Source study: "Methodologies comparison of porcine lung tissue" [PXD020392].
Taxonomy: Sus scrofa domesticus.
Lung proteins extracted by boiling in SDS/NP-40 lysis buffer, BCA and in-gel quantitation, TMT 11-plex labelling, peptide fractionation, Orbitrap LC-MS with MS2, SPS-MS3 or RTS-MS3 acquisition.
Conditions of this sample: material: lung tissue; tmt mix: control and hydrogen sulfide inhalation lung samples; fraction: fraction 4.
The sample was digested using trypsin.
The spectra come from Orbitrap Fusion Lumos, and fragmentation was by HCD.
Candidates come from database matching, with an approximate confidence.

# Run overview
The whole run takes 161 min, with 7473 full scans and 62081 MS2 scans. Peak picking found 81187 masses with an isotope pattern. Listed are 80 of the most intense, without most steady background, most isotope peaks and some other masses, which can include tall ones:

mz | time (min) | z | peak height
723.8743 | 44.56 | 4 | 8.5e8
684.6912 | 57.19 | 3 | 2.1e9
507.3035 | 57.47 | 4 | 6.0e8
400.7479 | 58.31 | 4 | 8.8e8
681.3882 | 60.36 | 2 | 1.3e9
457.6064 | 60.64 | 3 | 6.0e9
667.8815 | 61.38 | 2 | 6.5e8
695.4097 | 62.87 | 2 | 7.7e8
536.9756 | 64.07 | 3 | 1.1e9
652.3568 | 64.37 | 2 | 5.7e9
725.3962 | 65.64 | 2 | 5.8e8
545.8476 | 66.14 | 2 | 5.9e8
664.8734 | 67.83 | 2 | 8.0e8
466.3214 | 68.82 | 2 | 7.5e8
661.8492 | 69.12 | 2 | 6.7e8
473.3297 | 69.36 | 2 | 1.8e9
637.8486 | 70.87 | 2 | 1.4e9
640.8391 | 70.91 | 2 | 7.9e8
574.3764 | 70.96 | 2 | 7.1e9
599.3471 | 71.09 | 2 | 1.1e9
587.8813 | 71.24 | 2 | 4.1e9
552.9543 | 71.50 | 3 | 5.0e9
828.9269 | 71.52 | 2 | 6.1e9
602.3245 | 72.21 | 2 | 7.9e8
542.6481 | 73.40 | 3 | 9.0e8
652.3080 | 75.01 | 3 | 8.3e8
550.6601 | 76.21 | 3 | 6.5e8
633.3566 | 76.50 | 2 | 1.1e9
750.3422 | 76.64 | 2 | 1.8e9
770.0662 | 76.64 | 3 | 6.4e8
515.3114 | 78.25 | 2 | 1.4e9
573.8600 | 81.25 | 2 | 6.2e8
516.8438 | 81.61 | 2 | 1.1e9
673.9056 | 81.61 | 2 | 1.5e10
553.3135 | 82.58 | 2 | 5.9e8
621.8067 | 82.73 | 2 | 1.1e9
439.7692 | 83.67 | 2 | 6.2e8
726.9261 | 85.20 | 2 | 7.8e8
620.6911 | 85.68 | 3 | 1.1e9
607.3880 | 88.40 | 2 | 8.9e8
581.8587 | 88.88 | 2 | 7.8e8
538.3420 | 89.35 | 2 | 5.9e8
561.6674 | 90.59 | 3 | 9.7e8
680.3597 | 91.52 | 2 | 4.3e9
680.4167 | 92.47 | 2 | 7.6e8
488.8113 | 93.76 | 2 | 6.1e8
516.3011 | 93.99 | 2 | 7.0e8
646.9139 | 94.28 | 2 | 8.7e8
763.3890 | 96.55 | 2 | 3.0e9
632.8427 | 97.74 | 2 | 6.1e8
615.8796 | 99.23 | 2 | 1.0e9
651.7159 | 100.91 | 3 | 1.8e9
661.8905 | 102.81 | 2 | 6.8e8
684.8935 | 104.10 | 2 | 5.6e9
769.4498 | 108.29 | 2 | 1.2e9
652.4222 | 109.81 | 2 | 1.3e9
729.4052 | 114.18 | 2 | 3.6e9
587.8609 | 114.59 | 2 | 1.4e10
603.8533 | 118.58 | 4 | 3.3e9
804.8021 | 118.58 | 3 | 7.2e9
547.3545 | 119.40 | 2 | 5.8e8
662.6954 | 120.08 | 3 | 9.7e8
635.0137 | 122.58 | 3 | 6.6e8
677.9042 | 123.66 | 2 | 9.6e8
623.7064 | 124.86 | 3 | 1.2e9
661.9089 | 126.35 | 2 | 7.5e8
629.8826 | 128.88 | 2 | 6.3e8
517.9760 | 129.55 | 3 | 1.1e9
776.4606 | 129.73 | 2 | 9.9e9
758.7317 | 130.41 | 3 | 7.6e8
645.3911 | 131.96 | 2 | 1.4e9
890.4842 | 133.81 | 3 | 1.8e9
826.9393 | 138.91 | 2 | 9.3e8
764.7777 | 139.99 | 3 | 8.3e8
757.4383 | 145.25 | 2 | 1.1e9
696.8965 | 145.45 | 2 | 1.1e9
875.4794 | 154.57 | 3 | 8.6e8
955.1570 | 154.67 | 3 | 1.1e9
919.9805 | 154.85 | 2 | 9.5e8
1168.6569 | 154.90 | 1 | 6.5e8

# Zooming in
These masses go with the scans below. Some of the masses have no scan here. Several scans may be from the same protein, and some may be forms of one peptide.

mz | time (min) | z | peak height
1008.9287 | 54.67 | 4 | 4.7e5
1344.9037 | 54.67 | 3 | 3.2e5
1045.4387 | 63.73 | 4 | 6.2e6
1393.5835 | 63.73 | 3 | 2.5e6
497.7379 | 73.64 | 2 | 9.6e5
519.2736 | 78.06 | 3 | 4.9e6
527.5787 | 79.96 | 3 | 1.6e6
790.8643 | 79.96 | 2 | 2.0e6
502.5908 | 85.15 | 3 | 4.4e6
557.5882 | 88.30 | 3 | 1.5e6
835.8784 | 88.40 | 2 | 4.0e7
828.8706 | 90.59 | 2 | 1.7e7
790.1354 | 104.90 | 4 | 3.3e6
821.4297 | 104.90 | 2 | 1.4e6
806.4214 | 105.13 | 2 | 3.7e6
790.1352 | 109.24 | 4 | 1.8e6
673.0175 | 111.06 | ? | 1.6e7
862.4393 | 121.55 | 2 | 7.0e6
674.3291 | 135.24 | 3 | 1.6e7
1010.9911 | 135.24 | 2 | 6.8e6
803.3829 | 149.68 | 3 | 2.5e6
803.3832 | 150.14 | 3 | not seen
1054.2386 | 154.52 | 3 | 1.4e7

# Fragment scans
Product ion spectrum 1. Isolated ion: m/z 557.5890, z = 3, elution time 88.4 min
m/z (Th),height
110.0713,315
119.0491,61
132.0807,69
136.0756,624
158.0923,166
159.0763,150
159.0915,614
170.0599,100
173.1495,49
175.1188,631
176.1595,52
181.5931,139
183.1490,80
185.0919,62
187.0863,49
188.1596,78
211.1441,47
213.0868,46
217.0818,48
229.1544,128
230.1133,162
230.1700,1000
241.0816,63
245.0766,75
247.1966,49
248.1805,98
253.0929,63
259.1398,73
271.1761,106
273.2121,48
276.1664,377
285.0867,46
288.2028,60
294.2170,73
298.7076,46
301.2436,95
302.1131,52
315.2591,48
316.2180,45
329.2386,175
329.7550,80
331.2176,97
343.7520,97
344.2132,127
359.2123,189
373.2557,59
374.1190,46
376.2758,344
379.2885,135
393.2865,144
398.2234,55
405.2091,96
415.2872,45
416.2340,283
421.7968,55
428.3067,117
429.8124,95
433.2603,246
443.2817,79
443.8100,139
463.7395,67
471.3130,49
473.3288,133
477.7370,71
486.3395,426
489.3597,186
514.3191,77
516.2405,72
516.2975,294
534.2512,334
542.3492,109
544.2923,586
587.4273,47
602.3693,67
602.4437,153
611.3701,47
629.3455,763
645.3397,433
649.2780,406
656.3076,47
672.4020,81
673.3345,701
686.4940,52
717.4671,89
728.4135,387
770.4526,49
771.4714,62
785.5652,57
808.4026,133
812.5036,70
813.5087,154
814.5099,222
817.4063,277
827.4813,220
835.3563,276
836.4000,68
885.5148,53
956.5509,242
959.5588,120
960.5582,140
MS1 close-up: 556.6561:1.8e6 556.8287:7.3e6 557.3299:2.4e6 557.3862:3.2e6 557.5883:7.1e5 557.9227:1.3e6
Peptide candidates:
  (+229.16)-EGQEYWDEETR: confident
Ion assignments:
  230.1700 tag ion
  673.3345 b4
  175.1188 y1
  136.0756 immonium Y
  159.0915 immonium W
  544.2923 b3
  645.3397 a4
  649.2780 y5
  276.1664 y2
  534.2512 y4
  516.2975 a3
  416.2340 b2
  835.3563 y6
  359.2123 b1
  158.0923 y1-NH3
  808.4026 a5
  331.2176 a1
  405.2091 y3
  259.1398 y2-NH3
  516.2405 y4-H2O
  836.4000 b5
  398.2234 b2-H2O
  656.3076 b4-NH3
  374.1190 internal DEE
Likely co-fragmented peptide: (+229.16)-VVNC(+57.02)DHDLLK(+229.16) (3+), giving y1 376.2758, b2 428.3067, y2 489.3597, b3 542.3492, y3 602.4437, y4 717.4671, b5 817.4063

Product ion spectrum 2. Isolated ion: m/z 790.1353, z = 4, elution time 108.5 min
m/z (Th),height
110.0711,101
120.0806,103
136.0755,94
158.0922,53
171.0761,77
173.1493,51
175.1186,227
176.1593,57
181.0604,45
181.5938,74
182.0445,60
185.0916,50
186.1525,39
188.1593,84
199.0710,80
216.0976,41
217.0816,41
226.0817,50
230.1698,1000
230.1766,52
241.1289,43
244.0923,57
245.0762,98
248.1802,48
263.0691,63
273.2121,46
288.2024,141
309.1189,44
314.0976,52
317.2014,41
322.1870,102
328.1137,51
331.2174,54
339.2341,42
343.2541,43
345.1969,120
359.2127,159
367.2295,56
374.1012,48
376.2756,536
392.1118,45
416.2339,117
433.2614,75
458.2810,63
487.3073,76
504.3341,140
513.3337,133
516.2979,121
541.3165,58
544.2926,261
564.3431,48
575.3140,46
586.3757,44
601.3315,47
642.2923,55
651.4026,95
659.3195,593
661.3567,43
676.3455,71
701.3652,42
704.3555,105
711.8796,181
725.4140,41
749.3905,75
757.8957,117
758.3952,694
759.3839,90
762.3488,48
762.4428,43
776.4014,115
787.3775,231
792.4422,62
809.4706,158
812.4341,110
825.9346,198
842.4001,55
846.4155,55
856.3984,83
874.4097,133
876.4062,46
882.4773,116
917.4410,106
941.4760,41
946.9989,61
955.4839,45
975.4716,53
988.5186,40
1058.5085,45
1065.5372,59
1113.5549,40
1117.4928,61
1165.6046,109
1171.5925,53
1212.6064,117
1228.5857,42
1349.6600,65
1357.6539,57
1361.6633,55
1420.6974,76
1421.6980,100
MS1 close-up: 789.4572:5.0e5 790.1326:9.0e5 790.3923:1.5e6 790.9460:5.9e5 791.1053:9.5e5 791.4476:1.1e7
Peptide candidates:
  (+229.16)-EGQDQSQDM(+15.99)ELVETRPSGDGTFQK(+229.16) selected as M+1: probable
Ion assignments:
  230.1698 tag ion
  659.3195 b4
  376.2756 y1
  544.2926 b3
  787.3775 b5
  825.9346 y13^2
  711.8796 y11^2
  359.2127 b1
  809.4706 y5
  504.3341 y2
  874.4097 b6
  516.2979 a3
  416.2339 b2
  882.4773 y14^2
  776.4014 y12^2
  1165.6046 y9
  120.0806 immonium F
  651.4026 y3
  759.3839 a5
  856.3984 b6-H2O
  487.3073 y2-NH3
  792.4422 y5-NH3
  946.9989 y15^2
  1117.4928 b8
  642.2923 b4-NH3
  846.4155 a6
  331.2174 a1
  374.1012 internal DM(+15.99)E-H2O
  392.1118 internal DM(+15.99)E
  661.3567 y10^2

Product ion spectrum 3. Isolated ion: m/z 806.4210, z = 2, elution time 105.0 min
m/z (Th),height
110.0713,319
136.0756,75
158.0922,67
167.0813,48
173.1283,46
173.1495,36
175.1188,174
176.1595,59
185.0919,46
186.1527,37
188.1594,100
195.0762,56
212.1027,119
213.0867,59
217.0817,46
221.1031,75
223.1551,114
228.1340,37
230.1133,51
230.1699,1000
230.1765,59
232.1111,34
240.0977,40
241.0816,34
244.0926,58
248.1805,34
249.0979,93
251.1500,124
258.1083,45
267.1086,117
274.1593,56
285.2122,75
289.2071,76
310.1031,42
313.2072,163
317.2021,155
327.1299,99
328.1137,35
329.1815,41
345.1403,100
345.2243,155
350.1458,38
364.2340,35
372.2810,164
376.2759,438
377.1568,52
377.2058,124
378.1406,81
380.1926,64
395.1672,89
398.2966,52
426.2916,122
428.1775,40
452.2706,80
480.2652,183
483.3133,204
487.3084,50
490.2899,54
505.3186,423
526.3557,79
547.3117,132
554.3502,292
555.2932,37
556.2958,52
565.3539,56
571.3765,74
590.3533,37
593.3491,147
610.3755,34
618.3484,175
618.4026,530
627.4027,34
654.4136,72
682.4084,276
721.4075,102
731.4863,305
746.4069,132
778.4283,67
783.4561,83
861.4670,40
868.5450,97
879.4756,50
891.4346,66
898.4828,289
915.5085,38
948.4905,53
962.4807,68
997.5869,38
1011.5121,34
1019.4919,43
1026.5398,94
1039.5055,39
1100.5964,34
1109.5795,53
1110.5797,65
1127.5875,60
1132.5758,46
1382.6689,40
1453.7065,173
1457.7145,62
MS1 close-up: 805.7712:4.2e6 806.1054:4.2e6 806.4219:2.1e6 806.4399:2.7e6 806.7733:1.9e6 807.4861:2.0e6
Peptide candidates:
  (+229.16)-SYLQGTC(+57.02)VEGLR: confident
Ion assignments:
  230.1699 tag ion
  480.2652 b2
  175.1188 y1
  345.2243 y3
  317.2021 b1
  593.3491 b3
  721.4075 b4
  452.2706 a2
  289.2071 a1
  136.0756 immonium Y
  158.0922 y1-NH3
  778.4283 b5
  891.4346 y8
  565.3539 a3
  879.4756 b6
  1132.5758 y10
  1019.4919 y9
  861.4670 b6-H2O
  1039.5055 b7
  1011.5121 a7

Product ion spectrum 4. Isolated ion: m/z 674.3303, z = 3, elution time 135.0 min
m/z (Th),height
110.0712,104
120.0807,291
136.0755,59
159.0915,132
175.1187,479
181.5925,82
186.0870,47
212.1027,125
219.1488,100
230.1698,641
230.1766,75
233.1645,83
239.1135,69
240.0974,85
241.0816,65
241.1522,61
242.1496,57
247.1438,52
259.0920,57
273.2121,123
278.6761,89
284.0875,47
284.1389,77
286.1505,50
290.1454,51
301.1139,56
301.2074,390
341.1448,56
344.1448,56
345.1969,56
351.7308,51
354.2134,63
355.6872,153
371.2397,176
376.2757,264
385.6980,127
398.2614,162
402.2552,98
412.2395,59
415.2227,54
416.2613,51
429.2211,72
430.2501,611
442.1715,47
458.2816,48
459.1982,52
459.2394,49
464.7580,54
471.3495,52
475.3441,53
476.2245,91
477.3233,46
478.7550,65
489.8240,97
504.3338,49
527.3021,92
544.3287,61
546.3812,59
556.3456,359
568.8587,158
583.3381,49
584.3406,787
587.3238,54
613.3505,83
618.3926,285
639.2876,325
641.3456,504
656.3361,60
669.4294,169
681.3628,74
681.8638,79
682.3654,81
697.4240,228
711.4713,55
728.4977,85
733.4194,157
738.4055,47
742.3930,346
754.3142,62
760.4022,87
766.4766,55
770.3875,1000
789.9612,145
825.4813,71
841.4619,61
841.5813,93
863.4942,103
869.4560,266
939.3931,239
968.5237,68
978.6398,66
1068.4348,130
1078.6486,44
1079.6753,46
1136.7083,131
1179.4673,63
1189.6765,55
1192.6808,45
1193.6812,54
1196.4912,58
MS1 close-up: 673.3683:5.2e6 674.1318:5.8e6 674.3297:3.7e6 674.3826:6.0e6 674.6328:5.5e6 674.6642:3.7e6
Peptide candidates:
  (+229.16)-APWIQQEGQDYWDR: confident
Ion assignments:
  584.3406 b3
  230.1698 tag ion
  175.1187 y1
  301.2074 b1
  556.3456 a3
  639.2876 y4
  939.3931 y7
  697.4240 b4
  669.4294 a4
  398.2614 b2
  159.0915 immonium W
  1068.4348 y8
  273.2121 a1
  476.2245 y3
  825.4813 b5
  1179.4673 y9-NH3
  754.3142 y5
  136.0755 immonium Y
  1196.4912 y9
  301.1139 internal GQD
  459.1982 y3-NH3
  290.1454 y2
Likely co-fragmented peptide: (+229.16)-AEPNEVVFLDDVGTHLK(+229.16)PVR (4+), giving y3 371.2397, b2 430.2501, b3 527.3021, b4 641.3456, y4 728.4977, b5 770.3875, y5 841.5813, b6 869.4560, b7 968.5237, y6 978.6398, y8 1136.7083

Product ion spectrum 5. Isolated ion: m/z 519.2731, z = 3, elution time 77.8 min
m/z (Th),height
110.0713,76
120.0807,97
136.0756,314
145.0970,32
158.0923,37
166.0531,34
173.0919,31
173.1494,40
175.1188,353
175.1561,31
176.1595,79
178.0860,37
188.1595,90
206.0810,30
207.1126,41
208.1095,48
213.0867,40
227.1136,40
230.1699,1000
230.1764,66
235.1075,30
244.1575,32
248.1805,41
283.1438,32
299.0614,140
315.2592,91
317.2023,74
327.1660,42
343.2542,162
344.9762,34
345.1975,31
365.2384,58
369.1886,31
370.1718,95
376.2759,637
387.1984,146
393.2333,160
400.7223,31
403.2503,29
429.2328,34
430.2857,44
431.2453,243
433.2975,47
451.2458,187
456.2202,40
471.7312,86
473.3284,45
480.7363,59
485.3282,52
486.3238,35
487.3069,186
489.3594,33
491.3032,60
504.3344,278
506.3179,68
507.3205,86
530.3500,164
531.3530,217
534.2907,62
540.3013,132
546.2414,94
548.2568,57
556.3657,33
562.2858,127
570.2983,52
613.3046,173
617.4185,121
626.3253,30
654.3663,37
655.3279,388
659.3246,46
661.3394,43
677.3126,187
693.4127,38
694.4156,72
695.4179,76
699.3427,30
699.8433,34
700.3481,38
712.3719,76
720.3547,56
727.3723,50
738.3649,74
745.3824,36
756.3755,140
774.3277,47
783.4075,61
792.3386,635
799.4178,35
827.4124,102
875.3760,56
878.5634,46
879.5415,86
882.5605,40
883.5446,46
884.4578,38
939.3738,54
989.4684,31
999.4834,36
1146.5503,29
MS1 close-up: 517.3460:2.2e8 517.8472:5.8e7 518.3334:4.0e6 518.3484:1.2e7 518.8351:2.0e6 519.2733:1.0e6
Peptide candidates:
  (+229.16)-YFDTAVSRPDR: confident
Ion assignments:
  230.1699 tag ion
  655.3279 b3
  175.1188 y1
  136.0756 immonium Y
  451.2458 y8^2
  613.3046 y5-NH3
  393.2333 b1
  387.1984 y3
  756.3755 b4
  540.3013 b2
  827.4124 b5
  120.0807 immonium F
  370.1718 y3-NH3
  712.3719 y6-NH3
  738.3649 b4-H2O
  783.4075 y7-NH3
  365.2384 a1
  456.2202 internal SRPD
  884.4578 y8-NH3
  158.0923 y1-NH3
  999.4834 y9-NH3
  799.4178 a5
  400.7223 y7^2
  369.1886 y3-H2O
  1146.5503 y10-NH3

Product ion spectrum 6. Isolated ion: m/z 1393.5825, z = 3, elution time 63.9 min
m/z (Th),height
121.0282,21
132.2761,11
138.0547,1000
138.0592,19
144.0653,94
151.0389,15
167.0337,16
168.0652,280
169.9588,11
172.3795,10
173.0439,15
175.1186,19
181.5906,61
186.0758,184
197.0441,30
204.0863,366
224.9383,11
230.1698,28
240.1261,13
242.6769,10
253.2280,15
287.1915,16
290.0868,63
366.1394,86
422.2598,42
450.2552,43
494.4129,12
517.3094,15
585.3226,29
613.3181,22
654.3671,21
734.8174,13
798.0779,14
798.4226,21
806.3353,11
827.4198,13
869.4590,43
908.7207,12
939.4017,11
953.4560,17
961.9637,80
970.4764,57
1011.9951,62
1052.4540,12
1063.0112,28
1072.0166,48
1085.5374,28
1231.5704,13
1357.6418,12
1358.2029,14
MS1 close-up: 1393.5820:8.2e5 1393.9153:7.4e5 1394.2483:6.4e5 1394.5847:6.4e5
Peptide candidates:
  (+229.16)-GYYNQSEAGSHTLQR carrying about 2239 Da of N-glycan of unsettled composition: probable
Ion assignments:
  138.0547 ox HexNAc fragment
  204.0863 ox HexNAc
  168.0652 ox HexNAc-2H2O
  186.0758 ox HexNAc-H2O
  144.0653 ox HexNAc fragment
  366.1394 ox HexHexNAc
  970.4764 Y0^2
  1072.0166 Y1^2
  450.2552 b2
  869.4590 y8
  422.2598 a2
  585.3226 a3
  230.1698 tag ion
  1085.5374 y10
  613.3181 b3
  798.4226 y7
  654.3671 y5
  175.1186 y1
  287.1915 b1
  517.3094 y4

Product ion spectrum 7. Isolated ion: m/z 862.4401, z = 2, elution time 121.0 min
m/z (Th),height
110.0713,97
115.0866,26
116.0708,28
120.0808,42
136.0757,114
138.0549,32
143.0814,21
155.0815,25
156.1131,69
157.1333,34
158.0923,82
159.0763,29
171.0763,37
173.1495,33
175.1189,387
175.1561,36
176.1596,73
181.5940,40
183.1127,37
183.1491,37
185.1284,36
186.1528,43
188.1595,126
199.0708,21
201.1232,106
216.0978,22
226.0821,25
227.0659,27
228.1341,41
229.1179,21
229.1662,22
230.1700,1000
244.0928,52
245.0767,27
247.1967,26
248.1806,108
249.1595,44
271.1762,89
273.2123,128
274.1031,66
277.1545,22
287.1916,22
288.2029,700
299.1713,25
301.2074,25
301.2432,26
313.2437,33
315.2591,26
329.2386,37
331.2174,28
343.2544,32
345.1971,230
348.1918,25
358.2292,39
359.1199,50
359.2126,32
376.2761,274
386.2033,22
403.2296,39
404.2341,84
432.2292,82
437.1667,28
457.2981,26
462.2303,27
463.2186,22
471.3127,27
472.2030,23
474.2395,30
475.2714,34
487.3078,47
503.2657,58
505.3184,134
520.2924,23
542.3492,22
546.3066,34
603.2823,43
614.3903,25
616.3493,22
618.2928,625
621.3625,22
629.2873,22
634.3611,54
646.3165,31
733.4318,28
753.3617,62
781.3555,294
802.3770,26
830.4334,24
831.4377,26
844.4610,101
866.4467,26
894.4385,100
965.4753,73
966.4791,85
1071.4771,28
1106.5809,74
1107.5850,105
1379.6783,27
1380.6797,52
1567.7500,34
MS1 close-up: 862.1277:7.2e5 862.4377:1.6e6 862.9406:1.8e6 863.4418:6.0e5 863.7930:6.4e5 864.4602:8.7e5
Peptide candidates:
  (+229.16)-DSADYIALNEDLR: confident
Ion assignments:
  230.1700 tag ion
  288.2029 y2
  618.2928 b4
  175.1189 y1
  781.3555 b5
  345.1971 b1
  136.0757 immonium Y
  201.1232 internal DL-CO
  894.4385 b6
  271.1762 y2-NH3
  966.4791 b7 13C
  404.2341 a2
  158.0923 y1-NH3
  432.2292 b2
  1106.5809 y9
  965.4753 b7
  274.1031 internal SAD
  753.3617 a5
  503.2657 b3
  244.0928 internal NE
  359.1199 internal NED
  249.1595 internal YI-CO
  228.1341 internal LN
  403.2296 y3
  185.1284 internal IA
  475.2714 a3
  157.1333 internal IA-CO
  646.3165 y5
  159.0763 internal SA
  437.1667 internal SADY
  245.0767 internal ED
  1379.6783 y12
  227.0659 internal ED-H2O
  866.4467 a6
  831.4377 y7 13C
  299.1713 internal ALN
  226.0821 internal NE-H2O
  348.1918 internal YIA
  830.4334 y7
  472.2030 internal LNED
  216.0978 internal NE-CO
  277.1545 internal YI
  629.2873 y5-NH3
  463.2186 internal ADYI
  386.2033 y3-NH3
  229.1179 internal DL

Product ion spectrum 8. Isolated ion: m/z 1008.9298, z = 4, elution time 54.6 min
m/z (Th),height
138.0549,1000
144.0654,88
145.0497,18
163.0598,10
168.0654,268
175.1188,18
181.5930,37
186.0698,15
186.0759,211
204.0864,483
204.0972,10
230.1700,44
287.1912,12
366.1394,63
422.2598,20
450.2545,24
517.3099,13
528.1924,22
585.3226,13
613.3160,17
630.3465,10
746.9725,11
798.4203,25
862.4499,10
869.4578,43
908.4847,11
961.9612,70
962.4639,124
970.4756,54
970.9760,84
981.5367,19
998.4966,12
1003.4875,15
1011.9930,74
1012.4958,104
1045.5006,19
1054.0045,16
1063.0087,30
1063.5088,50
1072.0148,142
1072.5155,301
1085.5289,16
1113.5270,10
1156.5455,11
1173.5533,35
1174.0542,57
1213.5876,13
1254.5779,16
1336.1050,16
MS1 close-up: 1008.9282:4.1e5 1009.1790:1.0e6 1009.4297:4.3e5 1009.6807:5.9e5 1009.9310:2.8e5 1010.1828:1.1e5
Peptide candidates:
  (+229.16)-GYYNQSEAGSHTLQR plus an N-glycan near 2093 Da; its composition is open: probable
Ion assignments:
  138.0549 ox HexNAc fragment
  204.0864 ox HexNAc
  1072.5155 Y1^2 13C
  168.0654 ox HexNAc-2H2O
  186.0759 ox HexNAc-H2O
  1072.0148 Y1^2
  144.0654 ox HexNAc fragment
  970.9760 Y0^2 13C
  366.1394 ox HexHexNAc
  1174.0542 Y2^2 13C
  970.4756 Y0^2
  230.1700 tag ion
  869.4578 y8
  1173.5533 Y2^2
  798.4203 y7
  450.2545 b2
  528.1924 ox Hex2HexNAc
  422.2598 a2
  175.1188 y1
  613.3160 b3
  1254.5779 Y3^2
  1085.5289 y10
  517.3099 y4
  1213.5876 y11
  585.3226 a3
  287.1912 b1
  998.4966 y9

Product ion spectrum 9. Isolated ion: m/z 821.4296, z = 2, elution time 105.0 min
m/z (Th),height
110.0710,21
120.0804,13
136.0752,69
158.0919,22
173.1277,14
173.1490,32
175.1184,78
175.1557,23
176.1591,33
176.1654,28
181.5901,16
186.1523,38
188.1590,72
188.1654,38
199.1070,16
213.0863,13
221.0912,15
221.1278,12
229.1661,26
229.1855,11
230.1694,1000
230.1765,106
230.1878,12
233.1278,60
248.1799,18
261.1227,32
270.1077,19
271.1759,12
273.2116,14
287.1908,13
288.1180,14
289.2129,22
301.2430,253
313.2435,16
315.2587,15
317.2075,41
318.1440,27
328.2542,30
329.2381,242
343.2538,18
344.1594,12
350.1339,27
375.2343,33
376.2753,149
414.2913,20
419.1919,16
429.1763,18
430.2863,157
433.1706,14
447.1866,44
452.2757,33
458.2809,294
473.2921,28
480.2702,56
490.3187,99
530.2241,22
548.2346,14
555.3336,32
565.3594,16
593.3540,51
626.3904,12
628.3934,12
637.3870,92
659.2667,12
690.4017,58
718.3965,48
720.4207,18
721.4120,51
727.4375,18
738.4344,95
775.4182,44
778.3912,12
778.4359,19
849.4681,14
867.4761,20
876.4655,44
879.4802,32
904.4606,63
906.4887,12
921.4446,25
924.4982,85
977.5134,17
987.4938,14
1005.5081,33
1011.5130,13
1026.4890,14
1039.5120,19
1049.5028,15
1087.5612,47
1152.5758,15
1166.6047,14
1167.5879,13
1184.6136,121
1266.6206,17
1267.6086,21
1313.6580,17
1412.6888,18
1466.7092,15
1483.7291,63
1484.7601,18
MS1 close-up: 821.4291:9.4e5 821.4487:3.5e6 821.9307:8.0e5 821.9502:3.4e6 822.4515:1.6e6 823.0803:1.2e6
Peptide candidates:
  (+229.16)-SYLQGTC(+57.02)VESLR: probable
Ion assignments:
  230.1694 tag ion
  175.1184 y1
  136.0752 immonium Y
  480.2702 b2
  593.3540 b3
  721.4120 b4
  317.2075 b1
  375.2343 y3
  452.2757 a2
  879.4802 b6
  921.4446 y8
  158.0919 y1-NH3
  289.2129 a1
  1267.6086 b9
  1039.5120 b7
  778.4359 b5
  565.3594 a3
  1049.5028 y9
  1011.5130 a7
  271.1759 y2-NH3
Likely co-fragmented peptide: (+229.16)-VEPYGETFNK(+229.16) (2+), giving y1 376.2753, b2 458.2809, y2 490.3187, b3 555.3336, y3 637.3870, b4 718.3965, y4 738.4344, b5 775.4182, y5 867.4761, b6 904.4606, y6 924.4982, b7 1005.5081, y7 1087.5612, b8 1152.5758, y8 1184.6136, b9 1266.6206, y9 1313.6580

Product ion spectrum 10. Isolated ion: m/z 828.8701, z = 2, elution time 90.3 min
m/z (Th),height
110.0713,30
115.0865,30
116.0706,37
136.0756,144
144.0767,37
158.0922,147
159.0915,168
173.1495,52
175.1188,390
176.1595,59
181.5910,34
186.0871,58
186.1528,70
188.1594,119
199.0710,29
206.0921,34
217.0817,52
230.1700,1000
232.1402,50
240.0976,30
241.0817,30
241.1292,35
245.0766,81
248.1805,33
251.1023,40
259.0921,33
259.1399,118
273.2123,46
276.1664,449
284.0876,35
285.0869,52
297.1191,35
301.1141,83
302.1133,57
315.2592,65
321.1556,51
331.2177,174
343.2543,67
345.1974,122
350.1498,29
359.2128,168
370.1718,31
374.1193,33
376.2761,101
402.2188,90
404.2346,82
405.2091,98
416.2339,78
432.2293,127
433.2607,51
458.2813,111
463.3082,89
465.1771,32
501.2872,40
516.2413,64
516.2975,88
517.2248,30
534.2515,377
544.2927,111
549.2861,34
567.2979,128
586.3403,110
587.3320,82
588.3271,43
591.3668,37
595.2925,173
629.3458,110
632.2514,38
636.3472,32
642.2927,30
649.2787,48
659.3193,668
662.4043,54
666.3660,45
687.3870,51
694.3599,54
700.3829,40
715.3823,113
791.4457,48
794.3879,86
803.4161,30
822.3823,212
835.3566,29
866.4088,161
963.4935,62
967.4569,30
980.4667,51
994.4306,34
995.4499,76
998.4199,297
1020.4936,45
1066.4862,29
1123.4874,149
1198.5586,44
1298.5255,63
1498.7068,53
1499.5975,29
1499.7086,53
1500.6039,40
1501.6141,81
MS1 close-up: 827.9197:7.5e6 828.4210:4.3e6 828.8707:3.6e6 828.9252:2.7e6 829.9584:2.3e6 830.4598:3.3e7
Peptide candidates:
  (+229.16)-EGQDYWDEETR: confident
Ion assignments:
  230.1700 tag ion
  659.3193 b4
  276.1664 y2
  175.1188 y1
  534.2515 y4
  998.4199 y7
  822.3823 b5
  331.2177 a1
  159.0915 immonium W
  359.2128 b1
  1123.4874 b7
  158.0922 y1-NH3
  136.0756 immonium Y
  259.1399 y2-NH3
  544.2927 b3
  405.2091 y3
  516.2975 a3
  794.3879 a5
  301.1141 internal GQD
  245.0766 internal DE
  416.2339 b2
  516.2413 y4-H2O
  1298.5255 y10
  186.0871 internal GQ
  302.1133 internal WD
  217.0817 internal DE-CO
  649.2787 y5
  632.2514 y5-NH3
  374.1193 internal DEE
  259.0921 internal EE
  465.1771 internal DYW
  642.2927 b4-NH3
  241.0817 internal EE-H2O
  517.2248 y4-NH3
  835.3566 y6
  350.1498 internal YW

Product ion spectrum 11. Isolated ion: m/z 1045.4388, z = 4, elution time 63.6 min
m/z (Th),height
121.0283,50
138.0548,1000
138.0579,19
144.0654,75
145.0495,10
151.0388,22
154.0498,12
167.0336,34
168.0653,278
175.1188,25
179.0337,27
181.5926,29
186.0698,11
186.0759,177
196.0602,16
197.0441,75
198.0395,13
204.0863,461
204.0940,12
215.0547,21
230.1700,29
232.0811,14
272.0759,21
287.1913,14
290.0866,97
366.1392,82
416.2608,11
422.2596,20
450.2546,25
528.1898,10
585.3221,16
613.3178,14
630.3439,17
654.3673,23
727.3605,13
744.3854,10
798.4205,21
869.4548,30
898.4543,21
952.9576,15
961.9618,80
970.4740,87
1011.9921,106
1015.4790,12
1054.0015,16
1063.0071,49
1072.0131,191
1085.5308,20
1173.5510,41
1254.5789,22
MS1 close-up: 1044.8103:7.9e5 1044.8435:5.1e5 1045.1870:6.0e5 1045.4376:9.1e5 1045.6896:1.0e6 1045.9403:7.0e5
Peptide candidates:
  (+229.16)-GYYNQSEAGSHTLQR with an N-glycan of about 2239 Da, composition not settled: probable
Ion assignments:
  138.0548 ox HexNAc fragment
  204.0863 ox HexNAc
  168.0653 ox HexNAc-2H2O
  1072.0131 Y1^2
  186.0759 ox HexNAc-H2O
  970.4740 Y0^2
  366.1392 ox HexHexNAc
  144.0654 ox HexNAc fragment
  1173.5510 Y2^2
  869.4548 y8
  230.1700 tag ion
  450.2546 b2
  175.1188 y1
  654.3673 y5
  1254.5789 Y3^2
  798.4205 y7
  1085.5308 y10
  422.2596 a2
  585.3221 a3
  613.3178 b3
  287.1913 b1
  727.3605 b4
  416.2608 y3
  528.1898 ox Hex2HexNAc

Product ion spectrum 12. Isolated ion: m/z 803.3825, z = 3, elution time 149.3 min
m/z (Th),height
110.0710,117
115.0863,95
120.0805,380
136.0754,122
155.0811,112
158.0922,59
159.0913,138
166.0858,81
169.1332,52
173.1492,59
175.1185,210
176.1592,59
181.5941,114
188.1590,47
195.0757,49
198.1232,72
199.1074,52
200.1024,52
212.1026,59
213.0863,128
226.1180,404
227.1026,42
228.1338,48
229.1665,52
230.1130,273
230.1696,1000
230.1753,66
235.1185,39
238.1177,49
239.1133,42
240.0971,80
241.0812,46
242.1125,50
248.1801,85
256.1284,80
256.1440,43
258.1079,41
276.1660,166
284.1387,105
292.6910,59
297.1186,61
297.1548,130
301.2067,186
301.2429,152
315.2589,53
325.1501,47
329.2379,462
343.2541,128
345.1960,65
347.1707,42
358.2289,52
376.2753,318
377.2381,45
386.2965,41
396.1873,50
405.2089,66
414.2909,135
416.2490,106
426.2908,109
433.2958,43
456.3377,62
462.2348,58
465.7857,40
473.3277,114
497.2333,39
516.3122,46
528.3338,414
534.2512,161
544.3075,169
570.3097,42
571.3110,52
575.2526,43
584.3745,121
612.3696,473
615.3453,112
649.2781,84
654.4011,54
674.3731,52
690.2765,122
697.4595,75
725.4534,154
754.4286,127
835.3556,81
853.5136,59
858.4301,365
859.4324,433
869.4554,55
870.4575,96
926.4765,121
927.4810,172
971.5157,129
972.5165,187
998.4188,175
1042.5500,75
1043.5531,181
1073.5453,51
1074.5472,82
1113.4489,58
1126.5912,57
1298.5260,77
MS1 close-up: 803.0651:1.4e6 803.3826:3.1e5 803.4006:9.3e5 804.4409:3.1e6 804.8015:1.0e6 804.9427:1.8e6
Compared with scan 10, this peptide measures about 751.40 Da heavier. Shared peaks include that scan's y1, y2, y3, y4, y5, y6, y7 and y10.
Peptide candidates:
  (+229.16)-VPWIQQEGQDYWDEETR: confident
Ion assignments:
  230.1696 tag ion
  612.3696 b3
  329.2379 b1
  175.1185 y1
  998.4188 y7
  276.1660 y2
  534.2512 y4
  725.4534 b4
  301.2429 a1
  159.0913 immonium W
  136.0754 immonium Y
  584.3745 a3
  426.2908 b2
  649.2781 y5
  835.3556 y6
  1298.5260 y10
  697.4595 a4
  405.2089 y3
  158.0922 y1-NH3
  853.5136 b5
  1113.4489 y8

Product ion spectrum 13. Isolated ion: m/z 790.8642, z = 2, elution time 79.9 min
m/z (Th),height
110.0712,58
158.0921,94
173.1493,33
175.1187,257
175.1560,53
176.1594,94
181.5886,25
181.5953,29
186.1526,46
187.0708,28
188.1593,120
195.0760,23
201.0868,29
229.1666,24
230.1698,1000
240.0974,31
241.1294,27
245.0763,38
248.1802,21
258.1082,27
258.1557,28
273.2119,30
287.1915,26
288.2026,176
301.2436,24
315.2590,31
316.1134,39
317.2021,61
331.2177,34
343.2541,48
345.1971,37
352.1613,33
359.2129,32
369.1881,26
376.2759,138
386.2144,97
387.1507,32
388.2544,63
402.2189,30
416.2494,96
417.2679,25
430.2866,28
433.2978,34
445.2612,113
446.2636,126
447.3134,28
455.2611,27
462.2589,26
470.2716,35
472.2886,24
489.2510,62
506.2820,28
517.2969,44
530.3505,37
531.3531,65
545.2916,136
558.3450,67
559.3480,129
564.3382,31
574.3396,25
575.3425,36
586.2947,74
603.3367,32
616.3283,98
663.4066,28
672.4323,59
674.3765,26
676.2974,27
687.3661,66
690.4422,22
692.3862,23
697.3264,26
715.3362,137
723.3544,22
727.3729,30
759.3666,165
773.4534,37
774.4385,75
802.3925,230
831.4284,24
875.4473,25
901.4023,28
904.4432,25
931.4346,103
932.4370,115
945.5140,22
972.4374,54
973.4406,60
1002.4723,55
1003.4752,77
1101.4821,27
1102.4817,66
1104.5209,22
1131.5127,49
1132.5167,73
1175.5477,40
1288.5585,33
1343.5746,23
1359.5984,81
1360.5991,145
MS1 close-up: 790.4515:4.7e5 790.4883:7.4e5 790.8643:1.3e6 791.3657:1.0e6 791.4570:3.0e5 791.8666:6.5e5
Peptide candidates:
  (+229.16)-WEAADEAEQM(+15.99)R: confident
Ion assignments:
  230.1698 tag ion
  175.1187 y1
  802.3925 b5
  715.3362 y6-CH4SO
  545.2916 b2
  932.4370 b6 13C
  931.4346 b6
  616.3283 b3
  386.2144 y3-CH4SO
  416.2494 b1
  158.0921 y1-NH3
  586.2947 y5-CH4SO
  687.3661 b4
  388.2544 a1
  973.4406 y9-CH4SO 13C
  1002.4723 b7
  972.4374 y9-CH4SO
  1131.5127 b8
  517.2969 a2
  258.1557 y2-CH4SO
  901.4023 y8-CH4SO
  1101.4821 y10-CH4SO

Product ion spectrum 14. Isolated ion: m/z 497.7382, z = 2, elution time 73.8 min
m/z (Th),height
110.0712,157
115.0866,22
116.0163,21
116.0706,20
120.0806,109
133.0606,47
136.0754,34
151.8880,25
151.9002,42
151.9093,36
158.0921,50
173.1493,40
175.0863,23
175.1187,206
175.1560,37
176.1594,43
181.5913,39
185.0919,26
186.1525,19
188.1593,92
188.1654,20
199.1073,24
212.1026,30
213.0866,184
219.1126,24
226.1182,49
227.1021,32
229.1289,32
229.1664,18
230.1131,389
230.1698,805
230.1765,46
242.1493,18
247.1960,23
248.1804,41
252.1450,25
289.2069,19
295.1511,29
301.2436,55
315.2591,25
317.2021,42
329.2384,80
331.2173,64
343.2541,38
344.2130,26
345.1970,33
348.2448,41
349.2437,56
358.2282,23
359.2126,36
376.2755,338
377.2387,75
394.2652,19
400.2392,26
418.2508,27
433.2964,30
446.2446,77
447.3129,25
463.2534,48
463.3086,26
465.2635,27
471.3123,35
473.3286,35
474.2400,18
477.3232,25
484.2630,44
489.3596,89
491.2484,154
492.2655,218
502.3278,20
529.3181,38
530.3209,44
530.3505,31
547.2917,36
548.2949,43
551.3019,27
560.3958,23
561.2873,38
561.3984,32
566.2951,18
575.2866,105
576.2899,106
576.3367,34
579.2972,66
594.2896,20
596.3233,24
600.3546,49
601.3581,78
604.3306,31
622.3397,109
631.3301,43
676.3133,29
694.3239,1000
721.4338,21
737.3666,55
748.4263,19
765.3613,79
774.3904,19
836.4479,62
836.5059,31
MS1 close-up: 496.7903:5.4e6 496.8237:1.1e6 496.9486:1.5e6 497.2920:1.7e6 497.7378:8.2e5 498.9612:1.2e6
Peptide candidates:
  (+229.16)-FDSDAPN: confident
Ion assignments:
  694.3239 b4
  230.1698 tag ion
  230.1131 y2
  492.2655 b2
  213.0866 y2-NH3
  120.0806 immonium F
  765.3613 b5
  377.2387 b1
  579.2972 b3
  349.2437 a1
  737.3666 a5
  133.0606 y1
  561.2873 b3-H2O
  212.1026 y2-H2O
  676.3133 b4-H2O
  551.3019 a3

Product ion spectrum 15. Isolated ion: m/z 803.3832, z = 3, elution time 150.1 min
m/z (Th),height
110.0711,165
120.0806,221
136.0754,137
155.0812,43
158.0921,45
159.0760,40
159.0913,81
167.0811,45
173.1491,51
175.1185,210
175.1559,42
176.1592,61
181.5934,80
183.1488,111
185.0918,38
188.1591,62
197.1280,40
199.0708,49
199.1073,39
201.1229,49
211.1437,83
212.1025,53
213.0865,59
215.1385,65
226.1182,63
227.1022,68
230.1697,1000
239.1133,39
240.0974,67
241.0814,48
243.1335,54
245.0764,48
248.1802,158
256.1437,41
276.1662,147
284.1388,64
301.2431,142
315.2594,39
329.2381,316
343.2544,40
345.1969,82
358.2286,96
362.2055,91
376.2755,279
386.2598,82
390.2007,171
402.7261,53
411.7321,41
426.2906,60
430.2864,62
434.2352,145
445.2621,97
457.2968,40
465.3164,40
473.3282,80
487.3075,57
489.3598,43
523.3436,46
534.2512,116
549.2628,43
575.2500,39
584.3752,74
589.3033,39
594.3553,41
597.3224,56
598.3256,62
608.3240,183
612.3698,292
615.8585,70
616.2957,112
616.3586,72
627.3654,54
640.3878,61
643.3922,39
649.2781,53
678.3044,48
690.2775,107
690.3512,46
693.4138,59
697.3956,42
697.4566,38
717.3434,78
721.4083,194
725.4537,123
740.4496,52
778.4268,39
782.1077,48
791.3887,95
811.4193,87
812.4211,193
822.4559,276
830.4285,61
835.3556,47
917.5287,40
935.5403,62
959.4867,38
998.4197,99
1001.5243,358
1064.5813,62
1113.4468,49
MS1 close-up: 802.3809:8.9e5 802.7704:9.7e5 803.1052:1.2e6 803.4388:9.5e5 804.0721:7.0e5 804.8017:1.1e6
Same precursor as scan 12. Recurring here: scan 12's b4, y1, y2, y4, y5, y6, y7 and y8.
Peptide candidates:
  (+229.16)-VPWIQQEGQDYWDEETR: confident
Ion assignments:
  230.1697 tag ion
  329.2381 b1
  612.3698 b3
  175.1185 y1
  276.1662 y2
  301.2431 a1
  136.0754 immonium Y
  725.4537 b4
  534.2512 y4
  998.4197 y7
  159.0913 immonium W
  584.3752 a3
  426.2906 b2
  649.2781 y5
  1113.4468 y8
  835.3556 y6
  158.0921 y1-NH3
  594.3553 b3-H2O
  697.4566 a4
Likely co-fragmented peptide: (+229.16)-QSYLTLESGTVPLLEDTASR (3+), giving y4 434.2352, b2 445.2621, y5 549.2628, b3 608.3240, y6 678.3044, b4 721.4083, y7 791.3887, b5 822.4559, b6 935.5403, y9 1001.5243, b7 1064.5813

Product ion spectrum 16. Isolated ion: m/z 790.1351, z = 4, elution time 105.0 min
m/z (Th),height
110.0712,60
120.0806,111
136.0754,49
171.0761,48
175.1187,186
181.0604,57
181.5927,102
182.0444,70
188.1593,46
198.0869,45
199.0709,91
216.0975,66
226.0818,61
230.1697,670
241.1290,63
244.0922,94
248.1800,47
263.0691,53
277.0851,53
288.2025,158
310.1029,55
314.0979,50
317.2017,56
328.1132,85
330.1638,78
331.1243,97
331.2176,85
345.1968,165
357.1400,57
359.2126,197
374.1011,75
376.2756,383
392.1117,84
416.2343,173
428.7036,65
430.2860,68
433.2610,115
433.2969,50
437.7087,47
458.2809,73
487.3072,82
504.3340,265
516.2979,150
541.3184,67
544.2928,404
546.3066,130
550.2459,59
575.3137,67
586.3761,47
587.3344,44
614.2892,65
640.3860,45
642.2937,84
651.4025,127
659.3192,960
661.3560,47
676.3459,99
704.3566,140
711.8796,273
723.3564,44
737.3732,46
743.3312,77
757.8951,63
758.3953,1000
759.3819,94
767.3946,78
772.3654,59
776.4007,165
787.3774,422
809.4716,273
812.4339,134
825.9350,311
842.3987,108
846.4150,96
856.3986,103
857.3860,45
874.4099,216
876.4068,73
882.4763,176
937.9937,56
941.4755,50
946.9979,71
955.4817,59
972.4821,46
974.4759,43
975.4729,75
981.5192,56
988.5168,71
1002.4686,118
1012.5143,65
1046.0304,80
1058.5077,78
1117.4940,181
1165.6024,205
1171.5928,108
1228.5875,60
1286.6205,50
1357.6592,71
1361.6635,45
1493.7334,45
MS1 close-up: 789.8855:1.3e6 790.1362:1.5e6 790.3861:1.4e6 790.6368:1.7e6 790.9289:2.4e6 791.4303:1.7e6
Peptide candidates:
  (+229.16)-EGQDQSQDM(+15.99)ELVETRPSGDGTFQK(+229.16) selected as M+1: probable
Ion assignments:
  659.3192 b4
  230.1697 tag ion
  787.3774 b5
  544.2928 b3
  376.2756 y1
  825.9350 y13^2
  711.8796 y11^2
  809.4716 y5
  504.3340 y2
  874.4099 b6
  1165.6024 y9
  359.2126 b1
  1117.4940 b8
  882.4763 y14^2
  416.2343 b2
  776.4007 y12^2
  516.2979 a3
  651.4025 y3
  1002.4686 b7
  120.0806 immonium F
  856.3986 b6-H2O
  331.1243 internal DQS
  846.4150 a6
  244.0922 internal QD
  759.3819 a5
  331.2176 a1
  642.2937 b4-NH3
  392.1117 internal DM(+15.99)E
  487.3072 y2-NH3
  767.3946 y12-H2O^2
  330.1638 internal VET
  374.1011 internal DM(+15.99)E-H2O
  975.4729 a7 13C
  946.9979 y15^2
  216.0975 internal QS
  357.1400 internal PSGD
  981.5192 y7
  937.9937 y15-H2O^2
  263.0691 internal DM(+15.99)
  277.0851 internal M(+15.99)E
  661.3560 y10^2
  857.3860 b6-NH3
  198.0869 internal QS-H2O
  974.4759 a7

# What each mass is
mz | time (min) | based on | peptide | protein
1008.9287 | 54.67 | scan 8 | (+229.16)-GYYNQSEAGSHTLQR with an N-glycan of about 2093 Da, composition not settled | a variant or close relative of PD14
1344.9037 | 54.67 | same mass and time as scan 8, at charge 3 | (+229.16)-GYYNQSEAGSHTLQR, glycosylated (about 2093 Da of glycan, composition uncertain) | a variant or close relative of PD14
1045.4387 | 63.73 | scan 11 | (+229.16)-GYYNQSEAGSHTLQR with an N-glycan of about 2239 Da, composition not settled | a variant or close relative of PD14
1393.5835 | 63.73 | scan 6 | (+229.16)-GYYNQSEAGSHTLQR carrying about 2239 Da of N-glycan of unsettled composition | a variant or close relative of PD14
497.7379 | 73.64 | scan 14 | (+229.16)-FDSDAPN | PD14
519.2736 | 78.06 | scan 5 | (+229.16)-YFDTAVSRPDR | PD14
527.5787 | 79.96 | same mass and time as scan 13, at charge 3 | (+229.16)-WEAADEAEQM(+15.99)R | a variant or close relative of PD14
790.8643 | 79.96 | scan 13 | (+229.16)-WEAADEAEQM(+15.99)R | a variant or close relative of PD14
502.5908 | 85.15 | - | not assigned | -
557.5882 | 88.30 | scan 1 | (+229.16)-EGQEYWDEETR | a variant or close relative of PD14
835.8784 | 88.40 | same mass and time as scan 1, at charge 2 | (+229.16)-EGQEYWDEETR | a variant or close relative of PD14
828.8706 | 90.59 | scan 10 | (+229.16)-EGQDYWDEETR | a variant or close relative of PD14
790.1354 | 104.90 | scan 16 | (+229.16)-EGQDQSQDM(+15.99)ELVETRPSGDGTFQK(+229.16) selected as M+1 | PD14
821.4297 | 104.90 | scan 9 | (+229.16)-SYLQGTC(+57.02)VESLR | a variant or close relative of PD14
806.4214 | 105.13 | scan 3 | (+229.16)-SYLQGTC(+57.02)VEGLR | a variant or close relative of PD14
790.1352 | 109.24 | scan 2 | (+229.16)-EGQDQSQDM(+15.99)ELVETRPSGDGTFQK(+229.16) selected as M+1 | PD14
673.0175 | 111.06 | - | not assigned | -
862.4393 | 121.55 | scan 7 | (+229.16)-DSADYIALNEDLR | a variant or close relative of PD14
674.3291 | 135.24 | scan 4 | (+229.16)-APWIQQEGQDYWDR | a variant or close relative of PD14
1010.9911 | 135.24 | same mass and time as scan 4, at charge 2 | (+229.16)-APWIQQEGQDYWDR | a variant or close relative of PD14
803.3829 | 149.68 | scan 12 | (+229.16)-VPWIQQEGQDYWDEETR | a variant or close relative of PD14
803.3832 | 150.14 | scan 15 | (+229.16)-VPWIQQEGQDYWDEETR | a variant or close relative of PD14
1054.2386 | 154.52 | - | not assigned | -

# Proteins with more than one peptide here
- Scans 1, 2, 3, 4, 5, 6, 7, 8, 9, 10, 11, 12, 13, 14, 15 and 16: 12 peptides of MHC class I antigen (PD14, O19245) or of its close relatives.